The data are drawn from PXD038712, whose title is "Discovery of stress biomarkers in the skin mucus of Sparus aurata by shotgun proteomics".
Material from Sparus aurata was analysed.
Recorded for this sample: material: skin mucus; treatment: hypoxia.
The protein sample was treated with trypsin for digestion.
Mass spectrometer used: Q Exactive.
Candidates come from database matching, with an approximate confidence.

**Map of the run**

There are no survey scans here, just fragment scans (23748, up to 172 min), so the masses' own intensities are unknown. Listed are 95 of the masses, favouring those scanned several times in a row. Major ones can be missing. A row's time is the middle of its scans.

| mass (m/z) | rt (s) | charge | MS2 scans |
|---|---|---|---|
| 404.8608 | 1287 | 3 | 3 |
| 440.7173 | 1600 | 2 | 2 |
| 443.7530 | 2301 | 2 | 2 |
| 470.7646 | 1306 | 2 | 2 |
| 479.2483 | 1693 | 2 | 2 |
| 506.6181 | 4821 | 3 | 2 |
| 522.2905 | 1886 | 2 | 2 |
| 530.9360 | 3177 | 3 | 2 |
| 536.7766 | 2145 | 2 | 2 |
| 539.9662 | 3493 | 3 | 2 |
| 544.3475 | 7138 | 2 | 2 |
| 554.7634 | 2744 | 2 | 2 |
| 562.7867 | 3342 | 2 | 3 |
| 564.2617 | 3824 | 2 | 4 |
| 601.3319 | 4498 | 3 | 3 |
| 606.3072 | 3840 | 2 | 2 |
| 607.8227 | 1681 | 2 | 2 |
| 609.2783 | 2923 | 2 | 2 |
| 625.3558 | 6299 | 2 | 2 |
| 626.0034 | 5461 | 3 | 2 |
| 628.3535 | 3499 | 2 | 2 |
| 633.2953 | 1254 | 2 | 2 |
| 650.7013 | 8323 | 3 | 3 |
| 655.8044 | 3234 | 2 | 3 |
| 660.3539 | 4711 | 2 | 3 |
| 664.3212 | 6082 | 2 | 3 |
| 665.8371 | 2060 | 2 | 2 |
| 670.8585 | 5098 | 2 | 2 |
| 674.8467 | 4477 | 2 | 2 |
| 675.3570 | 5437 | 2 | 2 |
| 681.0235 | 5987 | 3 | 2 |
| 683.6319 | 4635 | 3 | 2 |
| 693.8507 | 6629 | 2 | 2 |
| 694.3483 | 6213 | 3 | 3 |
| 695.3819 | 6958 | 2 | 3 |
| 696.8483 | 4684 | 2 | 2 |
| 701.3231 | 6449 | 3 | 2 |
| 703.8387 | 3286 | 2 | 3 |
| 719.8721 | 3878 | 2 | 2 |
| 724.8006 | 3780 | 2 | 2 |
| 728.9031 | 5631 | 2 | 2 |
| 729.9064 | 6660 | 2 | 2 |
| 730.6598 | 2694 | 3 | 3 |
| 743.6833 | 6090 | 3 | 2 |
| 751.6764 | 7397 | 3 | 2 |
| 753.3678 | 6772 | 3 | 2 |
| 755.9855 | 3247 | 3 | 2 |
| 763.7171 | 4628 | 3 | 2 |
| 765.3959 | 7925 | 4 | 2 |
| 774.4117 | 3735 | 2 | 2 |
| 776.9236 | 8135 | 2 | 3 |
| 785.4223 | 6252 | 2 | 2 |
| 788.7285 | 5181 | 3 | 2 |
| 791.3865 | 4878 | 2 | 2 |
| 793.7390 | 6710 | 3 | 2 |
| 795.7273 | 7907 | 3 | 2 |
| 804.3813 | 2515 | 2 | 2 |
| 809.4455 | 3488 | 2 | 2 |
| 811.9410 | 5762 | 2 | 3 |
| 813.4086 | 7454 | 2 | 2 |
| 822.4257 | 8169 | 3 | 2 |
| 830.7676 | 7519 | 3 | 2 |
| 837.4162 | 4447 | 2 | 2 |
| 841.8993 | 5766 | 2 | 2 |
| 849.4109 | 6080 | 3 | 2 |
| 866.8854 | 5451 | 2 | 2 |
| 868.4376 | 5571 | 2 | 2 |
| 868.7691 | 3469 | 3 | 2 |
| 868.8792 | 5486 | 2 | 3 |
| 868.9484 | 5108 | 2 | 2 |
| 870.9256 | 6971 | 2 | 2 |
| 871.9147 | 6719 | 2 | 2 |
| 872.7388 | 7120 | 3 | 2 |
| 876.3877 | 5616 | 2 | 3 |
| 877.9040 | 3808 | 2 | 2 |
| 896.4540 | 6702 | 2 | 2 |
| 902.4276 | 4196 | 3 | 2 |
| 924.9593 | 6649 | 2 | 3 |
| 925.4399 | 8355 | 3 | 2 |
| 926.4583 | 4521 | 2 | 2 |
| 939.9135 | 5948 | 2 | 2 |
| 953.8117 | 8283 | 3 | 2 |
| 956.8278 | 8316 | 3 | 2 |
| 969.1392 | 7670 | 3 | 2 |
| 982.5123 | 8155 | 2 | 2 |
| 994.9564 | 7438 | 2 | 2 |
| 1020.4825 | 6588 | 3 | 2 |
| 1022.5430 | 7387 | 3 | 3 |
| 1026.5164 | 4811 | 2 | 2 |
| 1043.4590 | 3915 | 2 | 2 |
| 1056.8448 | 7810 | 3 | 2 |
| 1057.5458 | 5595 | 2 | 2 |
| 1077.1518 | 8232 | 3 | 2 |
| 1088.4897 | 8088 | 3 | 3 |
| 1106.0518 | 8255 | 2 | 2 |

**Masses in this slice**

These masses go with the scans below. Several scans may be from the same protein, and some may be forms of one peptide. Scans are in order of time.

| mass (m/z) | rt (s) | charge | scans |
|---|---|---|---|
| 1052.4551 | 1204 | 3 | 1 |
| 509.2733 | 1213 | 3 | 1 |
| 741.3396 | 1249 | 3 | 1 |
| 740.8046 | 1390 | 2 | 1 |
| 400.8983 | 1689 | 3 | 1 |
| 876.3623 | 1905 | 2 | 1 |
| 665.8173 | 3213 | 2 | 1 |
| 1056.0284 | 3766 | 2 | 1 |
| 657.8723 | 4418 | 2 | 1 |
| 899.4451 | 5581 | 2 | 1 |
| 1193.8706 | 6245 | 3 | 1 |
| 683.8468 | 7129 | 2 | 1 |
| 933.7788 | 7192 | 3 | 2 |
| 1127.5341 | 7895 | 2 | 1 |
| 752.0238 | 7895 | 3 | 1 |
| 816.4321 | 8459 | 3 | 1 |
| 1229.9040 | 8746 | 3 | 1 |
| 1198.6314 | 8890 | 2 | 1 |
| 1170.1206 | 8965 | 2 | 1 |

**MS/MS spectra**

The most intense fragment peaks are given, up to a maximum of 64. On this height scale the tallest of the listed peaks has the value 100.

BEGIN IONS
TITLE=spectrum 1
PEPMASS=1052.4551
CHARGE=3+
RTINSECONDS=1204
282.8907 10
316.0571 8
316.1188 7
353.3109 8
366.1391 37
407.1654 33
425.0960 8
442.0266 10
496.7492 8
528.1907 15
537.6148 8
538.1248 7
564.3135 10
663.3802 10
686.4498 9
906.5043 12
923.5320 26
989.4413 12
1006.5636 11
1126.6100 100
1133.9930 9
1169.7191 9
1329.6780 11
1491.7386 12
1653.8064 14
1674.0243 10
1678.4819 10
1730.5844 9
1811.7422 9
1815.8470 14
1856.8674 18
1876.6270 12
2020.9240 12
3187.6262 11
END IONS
Possible peptides: not identified

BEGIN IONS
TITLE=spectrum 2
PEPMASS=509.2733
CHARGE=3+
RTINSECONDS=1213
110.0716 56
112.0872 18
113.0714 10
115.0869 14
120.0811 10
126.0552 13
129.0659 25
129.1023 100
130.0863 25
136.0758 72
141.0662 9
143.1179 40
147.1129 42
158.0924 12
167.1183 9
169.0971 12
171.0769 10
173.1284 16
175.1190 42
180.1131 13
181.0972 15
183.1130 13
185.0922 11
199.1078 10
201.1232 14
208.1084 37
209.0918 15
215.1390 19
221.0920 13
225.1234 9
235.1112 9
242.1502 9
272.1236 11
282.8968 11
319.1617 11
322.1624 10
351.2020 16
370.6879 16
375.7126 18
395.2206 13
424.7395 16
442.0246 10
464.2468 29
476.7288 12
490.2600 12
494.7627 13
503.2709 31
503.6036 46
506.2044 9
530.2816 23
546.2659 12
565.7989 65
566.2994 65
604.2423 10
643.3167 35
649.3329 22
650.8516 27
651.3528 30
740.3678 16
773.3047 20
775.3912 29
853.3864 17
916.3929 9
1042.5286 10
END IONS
Possible peptides:
1. QPAVAAGRPVDTTSR, 0.99
From: Dynein light intermediate chain (DYNC1LI1, A0A671YG44)
What each peak is: 566.2994 (y11++ iso1), 565.7989 (y11++), 503.6036 (prec-NH3+++), 175.1190 (y1), 208.1084 (b2-H2O), 503.2709 (prec-H2O+++), 651.3528 (y13++ iso1), 775.3912 (y7), 464.2468 (y4), 650.8516 (y13++), 530.2816 (y10++), 112.0872 (immonium R-NH3), 424.7395 (b9++), 209.0918 (b2-NH3), 494.7627 (y9++), 158.0924 (y1-NH3), 1042.5286 (y10-NH3), 242.1502 (int(AVA))

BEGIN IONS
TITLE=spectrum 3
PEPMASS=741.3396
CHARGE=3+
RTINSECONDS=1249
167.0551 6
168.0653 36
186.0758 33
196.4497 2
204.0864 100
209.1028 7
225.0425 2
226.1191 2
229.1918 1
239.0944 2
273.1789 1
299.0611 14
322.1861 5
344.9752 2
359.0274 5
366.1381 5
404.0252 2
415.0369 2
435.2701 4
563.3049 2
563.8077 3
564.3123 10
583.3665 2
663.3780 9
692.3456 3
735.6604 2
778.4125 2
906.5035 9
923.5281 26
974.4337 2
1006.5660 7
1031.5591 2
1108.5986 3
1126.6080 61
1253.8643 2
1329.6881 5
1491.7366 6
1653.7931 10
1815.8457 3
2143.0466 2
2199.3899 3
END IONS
Possible peptides: unassigned

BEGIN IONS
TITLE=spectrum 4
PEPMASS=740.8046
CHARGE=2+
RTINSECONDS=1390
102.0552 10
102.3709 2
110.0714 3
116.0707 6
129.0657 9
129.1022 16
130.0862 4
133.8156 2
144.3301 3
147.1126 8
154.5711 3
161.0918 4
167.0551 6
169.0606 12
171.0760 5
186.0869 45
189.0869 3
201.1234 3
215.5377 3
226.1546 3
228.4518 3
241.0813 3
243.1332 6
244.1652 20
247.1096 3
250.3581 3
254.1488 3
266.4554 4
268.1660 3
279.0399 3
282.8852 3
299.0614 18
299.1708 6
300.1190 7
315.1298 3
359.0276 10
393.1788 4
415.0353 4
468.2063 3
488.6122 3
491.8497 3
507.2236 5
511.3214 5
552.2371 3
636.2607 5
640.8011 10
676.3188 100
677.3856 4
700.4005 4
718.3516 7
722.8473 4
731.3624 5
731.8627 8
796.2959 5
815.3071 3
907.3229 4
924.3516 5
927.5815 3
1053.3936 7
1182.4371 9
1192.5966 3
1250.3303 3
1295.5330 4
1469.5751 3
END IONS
Possible peptides:
1. GQIEEQC(+57.02)ENMDK, 0.99
From: Pre-mRNA-processing factor 6 (PRPF6, A0A671WGW6)
What each peak is: 186.0869 (b2), 129.1022 (y1-H2O), 169.0606 (b2-NH3), 102.0552 (immonium E), 1182.4371 (y9), 147.1126 (y1), 1053.3936 (y8), 299.1708 (b3), 507.2236 (y4), 924.3516 (y7), 636.2607 (y5), 796.2959 (y6), 393.1788 (y3), 907.3229 (y7-NH3), 130.0862 (y1-NH3), 1295.5330 (y10)

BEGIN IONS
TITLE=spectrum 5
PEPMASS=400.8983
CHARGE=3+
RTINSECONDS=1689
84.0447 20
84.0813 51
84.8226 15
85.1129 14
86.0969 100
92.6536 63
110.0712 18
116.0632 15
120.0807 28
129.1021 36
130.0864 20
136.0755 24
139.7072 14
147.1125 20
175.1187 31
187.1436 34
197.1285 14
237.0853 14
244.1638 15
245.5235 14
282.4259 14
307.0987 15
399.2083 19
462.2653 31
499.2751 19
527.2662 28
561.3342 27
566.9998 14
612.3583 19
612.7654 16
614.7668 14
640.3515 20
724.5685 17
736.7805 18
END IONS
Possible peptides:
1. RGNAQIVSLSR, 0.99
From: Metalloendopeptidase (LOC115580129, A0A671UL10)
What each peak is: 86.0969 (immonium L/I), 175.1187 (y1), 462.2653 (y4), 527.2662 (b5), 561.3342 (y5), 84.0447 (immonium Q-NH3), 640.3515 (b6), 399.2083 (b4), 499.2751 (a5), 612.3583 (a6)

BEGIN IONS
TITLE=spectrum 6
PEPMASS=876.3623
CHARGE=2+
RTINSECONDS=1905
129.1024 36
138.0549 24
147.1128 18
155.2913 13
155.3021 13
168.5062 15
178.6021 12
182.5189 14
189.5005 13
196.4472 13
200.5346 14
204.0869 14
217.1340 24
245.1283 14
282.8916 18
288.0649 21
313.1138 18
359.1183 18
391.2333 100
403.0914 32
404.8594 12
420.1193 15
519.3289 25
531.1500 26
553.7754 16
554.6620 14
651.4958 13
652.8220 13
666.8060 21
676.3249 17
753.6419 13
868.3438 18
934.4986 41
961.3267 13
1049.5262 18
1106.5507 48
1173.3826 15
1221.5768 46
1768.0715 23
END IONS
Possible peptides:
1. C(+39.99)GSDQDGDGTEQKPFK, 0.70
2. something else, 0.30
From: Asparagine--tRNA ligase, cytoplasmic (NARS1, A0A671V3Q9), if the peptide is right
What each peak is: 391.2333 (y3), 1106.5507 (y10), 1221.5768 (y11), 934.4986 (y8), 129.1024 (y1-H2O), 403.0914 (b4), 531.1500 (b5), 519.3289 (y4), 217.1340 (int(PF-CO)), 666.8060 (y12-NH3++), 288.0649 (b3), 1049.5262 (y9), 147.1128 (y1), 359.1183 (int(DQD)), 553.7754 (y10++), 245.1283 (int(PF))

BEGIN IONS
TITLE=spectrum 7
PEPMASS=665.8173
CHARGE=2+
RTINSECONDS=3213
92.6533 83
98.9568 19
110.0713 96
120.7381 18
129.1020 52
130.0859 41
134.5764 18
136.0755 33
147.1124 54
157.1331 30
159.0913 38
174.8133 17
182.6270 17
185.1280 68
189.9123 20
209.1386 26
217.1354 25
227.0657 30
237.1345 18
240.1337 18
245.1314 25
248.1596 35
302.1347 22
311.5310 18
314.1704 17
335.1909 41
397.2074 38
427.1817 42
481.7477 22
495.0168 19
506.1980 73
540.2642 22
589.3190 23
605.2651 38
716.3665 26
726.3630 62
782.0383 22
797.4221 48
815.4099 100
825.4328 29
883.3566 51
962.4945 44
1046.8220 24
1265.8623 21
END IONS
Possible peptides:
1. GN(-17.03)DVHVYDISTK, 0.70
2. something else, 0.30
From: Hemopexin (hpxb, A0A671UBA2), if the peptide is right
What each peak is: 110.0713 (immonium H), 506.1980 (b5), 726.3630 (y6), 147.1124 (y1), 129.1020 (y1-H2O), 883.3566 (b8), 962.4945 (y8), 130.0859 (y1-NH3), 335.1909 (y3), 605.2651 (b6), 248.1596 (y2), 136.0755 (immonium Y), 825.4328 (y7), 481.7477 (y8++)

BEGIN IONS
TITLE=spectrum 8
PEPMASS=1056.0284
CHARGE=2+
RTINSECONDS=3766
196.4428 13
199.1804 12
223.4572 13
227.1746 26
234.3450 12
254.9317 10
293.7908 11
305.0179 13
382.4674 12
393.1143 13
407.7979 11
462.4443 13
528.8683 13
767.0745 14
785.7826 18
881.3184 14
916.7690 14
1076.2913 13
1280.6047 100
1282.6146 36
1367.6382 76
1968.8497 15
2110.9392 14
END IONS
Possible peptides:
1. LLETSTVSPETTNAYGNSVK, 0.60
2. something else, 0.40
From: Zinc finger CCCH-type containing 11A (zc3h11a, A0A671UBU3), if the peptide is right
What each peak is: 1280.6047 (y12), 1367.6382 (y13), 227.1746 (b2), 199.1804 (a2)

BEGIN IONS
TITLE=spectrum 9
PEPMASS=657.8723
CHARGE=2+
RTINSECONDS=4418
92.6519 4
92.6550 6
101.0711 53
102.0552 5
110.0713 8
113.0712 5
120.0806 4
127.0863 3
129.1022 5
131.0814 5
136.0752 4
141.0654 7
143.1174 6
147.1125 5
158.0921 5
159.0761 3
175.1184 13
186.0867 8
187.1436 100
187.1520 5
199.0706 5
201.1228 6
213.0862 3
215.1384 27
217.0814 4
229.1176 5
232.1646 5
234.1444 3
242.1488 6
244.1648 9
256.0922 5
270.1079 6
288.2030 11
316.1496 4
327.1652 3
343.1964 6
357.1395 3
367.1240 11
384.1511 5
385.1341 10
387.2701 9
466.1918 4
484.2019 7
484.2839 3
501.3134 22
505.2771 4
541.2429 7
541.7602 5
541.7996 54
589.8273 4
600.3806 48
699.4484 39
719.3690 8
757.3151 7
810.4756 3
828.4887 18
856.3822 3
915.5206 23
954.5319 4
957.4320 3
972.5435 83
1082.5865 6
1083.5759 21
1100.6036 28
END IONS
Possible peptides:
1. TLQGSEVVNVLR, 0.99
From: Programmed cell death 6-interacting protein (pdcd6ip, A0A671U1Q6)
What each peak is: 187.1436 (a2), 972.5435 (y9), 541.7996 (y10-H2O++), 101.0711 (immonium Q), 600.3806 (y5), 699.4484 (y6), 1100.6036 (y10), 215.1384 (b2), 915.5206 (y8), 501.3134 (y4), 1083.5759 (y10-NH3), 828.4887 (y7), 175.1184 (y1), 288.2030 (y2), 387.2701 (y3), 186.0867 (int(QG)), 1082.5865 (y10-H2O), 201.1228 (int(EV-CO)), 343.1964 (b3), 242.1488 (int(LQ)), 229.1176 (int(EV)), 158.0921 (y1-NH3), 102.0552 (immonium E), 199.0706 (int(SE-H2O)), 316.1496 (int(SEV)), 954.5319 (y9-H2O), 217.0814 (int(SE)), 484.2839 (y4-NH3), 810.4756 (y7-H2O)

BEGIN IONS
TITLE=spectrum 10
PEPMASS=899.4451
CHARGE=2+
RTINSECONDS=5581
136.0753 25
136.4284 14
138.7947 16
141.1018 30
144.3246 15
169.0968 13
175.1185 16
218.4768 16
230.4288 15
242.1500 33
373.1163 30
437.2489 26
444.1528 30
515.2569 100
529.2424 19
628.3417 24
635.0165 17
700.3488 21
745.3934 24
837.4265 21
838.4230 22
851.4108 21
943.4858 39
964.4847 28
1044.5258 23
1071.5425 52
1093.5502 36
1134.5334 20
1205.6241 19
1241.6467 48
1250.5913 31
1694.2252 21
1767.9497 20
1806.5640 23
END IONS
Possible peptides:
1. APC(+57.02)DLGLQSVEIPGGER, 0.99
From: Long-chain-fatty-acid--CoA ligase (ACSL1, A0A671W9U0)
What each peak is: 515.2569 (y5), 1071.5425 (y10), 1241.6467 (y12), 943.4858 (y9), 444.1528 (b4), 141.1018 (a2), 373.1163 (int(PC(+57.02)D)), 628.3417 (y6), 175.1185 (y1), 169.0968 (b2)

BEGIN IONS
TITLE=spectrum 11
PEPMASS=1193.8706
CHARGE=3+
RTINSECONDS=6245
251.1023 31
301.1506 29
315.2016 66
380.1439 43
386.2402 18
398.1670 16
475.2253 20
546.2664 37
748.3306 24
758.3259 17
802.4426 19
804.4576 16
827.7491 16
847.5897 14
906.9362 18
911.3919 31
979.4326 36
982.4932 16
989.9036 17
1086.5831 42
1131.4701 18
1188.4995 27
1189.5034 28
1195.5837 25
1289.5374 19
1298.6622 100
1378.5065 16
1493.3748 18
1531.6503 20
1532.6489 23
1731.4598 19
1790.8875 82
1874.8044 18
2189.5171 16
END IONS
Possible peptides:
1. NSVQGAQTTIYC(+57.02)AVEPSLENQTGGYYSDC(+57.02)APAK, 0.90
From: Retinol dehydrogenase 12, like (rdh12l, A0A671WKX3)
What each peak is: 315.2016 (y3), 546.2664 (y5), 979.4326 (y18++), 911.3919 (y8), 301.1506 (b3), 1189.5034 (y11 iso1), 1188.4995 (y11), 748.3306 (y7), 1532.6489 (y14 iso1), 1531.6503 (y14), 1289.5374 (y12), 1131.4701 (y10), 386.2402 (y4), 982.4932 (b10-H2O)

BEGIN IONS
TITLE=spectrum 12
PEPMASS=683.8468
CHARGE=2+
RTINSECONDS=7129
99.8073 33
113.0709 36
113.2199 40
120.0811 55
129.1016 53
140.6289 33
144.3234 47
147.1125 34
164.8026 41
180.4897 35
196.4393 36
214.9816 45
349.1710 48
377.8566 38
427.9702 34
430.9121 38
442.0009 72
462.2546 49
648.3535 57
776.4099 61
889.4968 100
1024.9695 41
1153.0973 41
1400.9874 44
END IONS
Possible peptides:
1. DGTGFLQSVLSDK, 0.99
From: Asparagine--tRNA ligase, cytoplasmic (NARS1, A0A671V3Q9)
What each peak is: 889.4968 (y8), 776.4099 (y7), 648.3535 (y6), 120.0811 (immonium F), 129.1016 (y1-H2O), 462.2546 (y4), 349.1710 (y3), 147.1125 (y1)

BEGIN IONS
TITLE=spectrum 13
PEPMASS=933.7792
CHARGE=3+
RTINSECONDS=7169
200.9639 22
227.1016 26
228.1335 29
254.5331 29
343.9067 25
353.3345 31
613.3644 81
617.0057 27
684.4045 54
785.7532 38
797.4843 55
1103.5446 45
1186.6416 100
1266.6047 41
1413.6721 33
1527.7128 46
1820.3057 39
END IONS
Possible peptides:
1. EGISQTDTTNTFC(+57.02)GTPEYLAPEVLR, 0.60
2. something else, 0.40
From: Serine/threonine-protein kinase Sgk1 (SGK3, A0A671YNV7), if the peptide is right
What each peak is: 1186.6416 (y10), 613.3644 (y5), 797.4843 (y7), 684.4045 (y6), 227.1016 (int(PE))

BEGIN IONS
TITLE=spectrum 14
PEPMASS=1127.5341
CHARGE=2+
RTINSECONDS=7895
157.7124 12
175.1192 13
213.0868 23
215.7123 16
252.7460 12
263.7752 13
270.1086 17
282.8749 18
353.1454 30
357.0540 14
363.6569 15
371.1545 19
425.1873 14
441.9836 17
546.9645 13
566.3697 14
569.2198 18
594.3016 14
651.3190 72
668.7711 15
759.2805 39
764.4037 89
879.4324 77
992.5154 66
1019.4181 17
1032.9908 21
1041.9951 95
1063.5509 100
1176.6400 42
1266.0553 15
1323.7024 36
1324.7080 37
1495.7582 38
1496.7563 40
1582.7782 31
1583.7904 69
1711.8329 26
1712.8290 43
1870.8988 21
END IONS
Possible peptides:
1. ATPDGTESGDFLALDLGGTNFR, 0.99
From: Phosphotransferase (LOC115594786, A0A671VBF2)
What each peak is: 1063.5509 (y10), 764.4037 (y7), 879.4324 (y8), 651.3190 (y6), 992.5154 (y9), 1712.8290 (y16 iso1), 1176.6400 (y11), 1496.7563 (y14 iso1), 1495.7582 (y14), 1324.7080 (y12 iso1), 1323.7024 (y12), 1582.7782 (y15), 1711.8329 (y16), 213.0868 (int(PD)), 1032.9908 (y20-NH3++), 371.1545 (int(TPDG)), 270.1086 (int(PDG)), 594.3016 (y5), 175.1192 (y1)

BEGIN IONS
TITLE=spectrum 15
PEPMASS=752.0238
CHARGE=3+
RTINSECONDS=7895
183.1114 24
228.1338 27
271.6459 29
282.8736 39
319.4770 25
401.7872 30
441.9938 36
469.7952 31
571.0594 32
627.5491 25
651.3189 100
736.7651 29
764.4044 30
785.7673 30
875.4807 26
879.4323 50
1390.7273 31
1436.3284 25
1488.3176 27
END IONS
Same neutral mass as scan 14, at another charge and at about the same time. Recurring here: scan 14's y6, y7 and y8.
Possible peptides:
1. ATPDGTESGDFLALDLGGTNFR, 0.60
2. something else, 0.40
From: Phosphotransferase (LOC115594786, A0A671VBF2), if the peptide is right
What each peak is: 651.3189 (y6), 879.4323 (y8), 764.4044 (y7), 228.1338 (int(LGG))

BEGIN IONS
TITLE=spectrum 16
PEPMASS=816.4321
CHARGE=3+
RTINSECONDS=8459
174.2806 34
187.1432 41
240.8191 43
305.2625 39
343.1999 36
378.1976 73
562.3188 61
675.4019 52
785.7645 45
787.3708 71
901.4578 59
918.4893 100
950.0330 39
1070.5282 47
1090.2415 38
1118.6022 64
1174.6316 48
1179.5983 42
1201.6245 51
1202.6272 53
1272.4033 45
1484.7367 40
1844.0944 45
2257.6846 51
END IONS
Possible peptides:
1. LC(+57.02)DRLELTSLQSLNEILASGSK, 0.90
From: DnaJ homolog subfamily C member 2 (DNAJC2, A0A671YCL6)
What each peak is: 918.4893 (y9), 378.1976 (y4), 787.3708 (b6), 1118.6022 (y11), 562.3188 (y6), 901.4578 (y9-NH3), 1202.6272 (b10 iso1), 675.4019 (y7), 1201.6245 (b10), 1070.5282 (b9-H2O)

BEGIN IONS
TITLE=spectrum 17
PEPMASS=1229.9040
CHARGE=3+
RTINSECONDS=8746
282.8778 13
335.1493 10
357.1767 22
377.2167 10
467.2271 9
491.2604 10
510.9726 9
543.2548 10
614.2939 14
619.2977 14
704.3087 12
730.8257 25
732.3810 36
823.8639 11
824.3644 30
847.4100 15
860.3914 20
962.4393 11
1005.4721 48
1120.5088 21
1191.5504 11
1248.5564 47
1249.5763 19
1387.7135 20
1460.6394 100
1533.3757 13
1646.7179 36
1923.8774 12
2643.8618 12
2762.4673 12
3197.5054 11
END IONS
Possible peptides:
1. NLEWATYTC(+57.02)TLGINTFGVWPDGADGTDINAVC(+57.02)R, 0.90
From: EMAP like 2 (EML2, A0A671WED7)
What each peak is: 1460.6394 (y14), 1005.4721 (y9), 1248.5564 (y12), 1646.7179 (y15), 732.3810 (y6), 730.8257 (y14++), 357.1767 (b3), 1120.5088 (y10), 860.3914 (b7-H2O), 847.4100 (y7), 614.2939 (b5), 619.2977 (y5), 823.8639 (y15++), 1191.5504 (y11), 543.2548 (b4), 335.1493 (y2)

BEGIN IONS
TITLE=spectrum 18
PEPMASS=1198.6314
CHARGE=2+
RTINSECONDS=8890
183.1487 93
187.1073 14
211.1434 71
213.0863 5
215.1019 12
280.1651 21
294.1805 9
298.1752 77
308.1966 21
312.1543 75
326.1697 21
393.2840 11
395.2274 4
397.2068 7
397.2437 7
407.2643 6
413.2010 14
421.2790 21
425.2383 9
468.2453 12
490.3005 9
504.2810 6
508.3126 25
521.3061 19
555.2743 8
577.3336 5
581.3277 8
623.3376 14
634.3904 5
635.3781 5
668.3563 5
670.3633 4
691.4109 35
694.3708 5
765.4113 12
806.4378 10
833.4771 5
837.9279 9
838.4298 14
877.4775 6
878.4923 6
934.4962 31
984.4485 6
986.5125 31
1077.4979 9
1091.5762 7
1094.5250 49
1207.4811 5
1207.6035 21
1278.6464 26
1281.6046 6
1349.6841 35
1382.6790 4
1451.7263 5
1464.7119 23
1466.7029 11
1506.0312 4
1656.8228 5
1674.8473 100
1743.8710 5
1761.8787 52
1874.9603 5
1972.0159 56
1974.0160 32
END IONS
Possible peptides:
1. DVPLPISPIDAALC(+57.02)GADGINLFK, 0.99
From: Hemopexin (hpxb, A0A671UBA2)
What each peak is: 1674.8473 (y16), 183.1487 (int(PL-CO)), 298.1752 (int(PIS)), 312.1543 (b3), 211.1434 (int(PL)), 1972.0159 (y19), 1761.8787 (y17), 1094.5250 (y10), 691.4109 (y6), 1349.6841 (y13), 986.5125 (y19++), 934.4962 (y9), 1278.6464 (y12), 508.3126 (int(PLPIS)), 1464.7119 (y14), 421.2790 (int(PLPI)), 280.1651 (int(PIS-H2O)), 326.1697 (int(PID)), 1207.6035 (y11), 308.1966 (int(PLP)), 521.3061 (y4), 838.4298 (y16++ iso1), 623.3376 (int(PISPID)), 413.2010 (int(SPID)), 187.1073 (a2), 468.2453 (int(PIDAA)), 215.1019 (b2), 806.4378 (y7), 294.1805 (y2), 837.9279 (y16++), 425.2383 (b4), 1077.4979 (y10-NH3), 581.3277 (int(PIDAAL)), 397.2437 (a4), 1091.5762 (y21++), 397.2068 (int(PIDA)), 407.2643 (y3), 504.2810 (b5-H2O), 877.4775 (y8), 1874.9603 (y18), 634.3904 (y5), 1656.8228 (y16-H2O), 635.3781 (b6), 1743.8710 (y17-H2O), 395.2274 (int(PISP))

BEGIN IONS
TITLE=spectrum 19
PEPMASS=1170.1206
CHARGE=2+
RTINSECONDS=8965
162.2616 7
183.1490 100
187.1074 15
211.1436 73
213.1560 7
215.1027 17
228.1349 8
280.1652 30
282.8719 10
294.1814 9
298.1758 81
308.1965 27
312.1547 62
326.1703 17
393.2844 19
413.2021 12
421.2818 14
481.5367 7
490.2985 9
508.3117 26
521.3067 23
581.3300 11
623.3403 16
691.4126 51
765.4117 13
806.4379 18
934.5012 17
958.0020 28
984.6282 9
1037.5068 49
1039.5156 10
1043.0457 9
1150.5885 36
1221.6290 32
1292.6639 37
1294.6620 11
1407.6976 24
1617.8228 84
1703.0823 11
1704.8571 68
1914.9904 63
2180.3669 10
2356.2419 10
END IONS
Relative to scan 18, the neutral mass is about 57.02 Da lighter. Shared peaks include that scan's b2, b3, y2, y4, y6, y7 and y9. Moved by the same mass: that scan's y10 to 1037.5068, y11 to 1150.5885, y12 to 1221.6290, y13 to 1292.6639, y14 to 1407.6976.
Possible peptides:
1. DVPLPISPIDAALCGADGINLFK, 0.99
From: Hemopexin (hpxb, A0A671UBA2)
What each peak is: 183.1490 (int(PL-CO)), 1617.8228 (y16), 298.1758 (int(PIS)), 211.1436 (int(PL)), 1704.8571 (y17), 1914.9904 (y19), 312.1547 (b3), 691.4126 (y6), 1037.5068 (y10), 1292.6639 (y13), 1150.5885 (y11), 1221.6290 (y12), 280.1652 (int(PIS-H2O)), 958.0020 (y19++), 308.1965 (int(PLP)), 508.3117 (int(PLPIS)), 1407.6976 (y14), 521.3067 (y4), 806.4379 (y7), 326.1703 (int(PID)), 934.5012 (y9), 215.1027 (b2), 623.3403 (int(PISPID)), 187.1074 (a2), 421.2818 (int(PLPI)), 413.2021 (int(SPID)), 581.3300 (int(PIDAAL)), 294.1814 (y2), 228.1349 (int(IN))

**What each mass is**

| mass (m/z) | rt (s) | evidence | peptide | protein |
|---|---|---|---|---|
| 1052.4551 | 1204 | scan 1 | unknown | - |
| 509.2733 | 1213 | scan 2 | QPAVAAGRPVDTTSR | DYNC1LI1 |
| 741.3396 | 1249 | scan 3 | unknown | - |
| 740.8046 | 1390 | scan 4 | GQIEEQC(+57.02)ENMDK | PRPF6 |
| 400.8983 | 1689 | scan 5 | RGNAQIVSLSR | Metalloendopeptidase (A0A671UL10) |
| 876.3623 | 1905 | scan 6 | C(+39.99)GSDQDGDGTEQKPFK (uncertain) | NARS1, if the peptide is right |
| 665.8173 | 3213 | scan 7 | GN(-17.03)DVHVYDISTK (uncertain) | hpxb, if the peptide is right |
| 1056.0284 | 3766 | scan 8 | LLETSTVSPETTNAYGNSVK (uncertain) | zc3h11a, if the peptide is right |
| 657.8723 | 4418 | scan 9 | TLQGSEVVNVLR | pdcd6ip |
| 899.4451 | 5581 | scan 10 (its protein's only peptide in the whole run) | APC(+57.02)DLGLQSVEIPGGER | ACSL1 (rests on one peptide) |
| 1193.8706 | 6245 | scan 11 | NSVQGAQTTIYC(+57.02)AVEPSLENQTGGYYSDC(+57.02)APAK | rdh12l |
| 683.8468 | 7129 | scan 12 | DGTGFLQSVLSDK | NARS1 |
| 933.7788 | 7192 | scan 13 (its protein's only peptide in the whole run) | EGISQTDTTNTFC(+57.02)GTPEYLAPEVLR (uncertain) | SGK3, if the peptide is right (rests on one peptide) |
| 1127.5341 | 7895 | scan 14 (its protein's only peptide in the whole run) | ATPDGTESGDFLALDLGGTNFR | Phosphotransferase (A0A671VBF2) (rests on one peptide) |
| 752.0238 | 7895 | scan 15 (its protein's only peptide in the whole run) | ATPDGTESGDFLALDLGGTNFR (uncertain) | Phosphotransferase (A0A671VBF2), if the peptide is right (rests on one peptide) |
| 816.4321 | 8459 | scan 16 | LC(+57.02)DRLELTSLQSLNEILASGSK | DNAJC2 |
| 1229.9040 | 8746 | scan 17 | NLEWATYTC(+57.02)TLGINTFGVWPDGADGTDINAVC(+57.02)R | EML2 |
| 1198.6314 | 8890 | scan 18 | DVPLPISPIDAALC(+57.02)GADGINLFK | hpxb |
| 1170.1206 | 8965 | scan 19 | DVPLPISPIDAALCGADGINLFK | hpxb |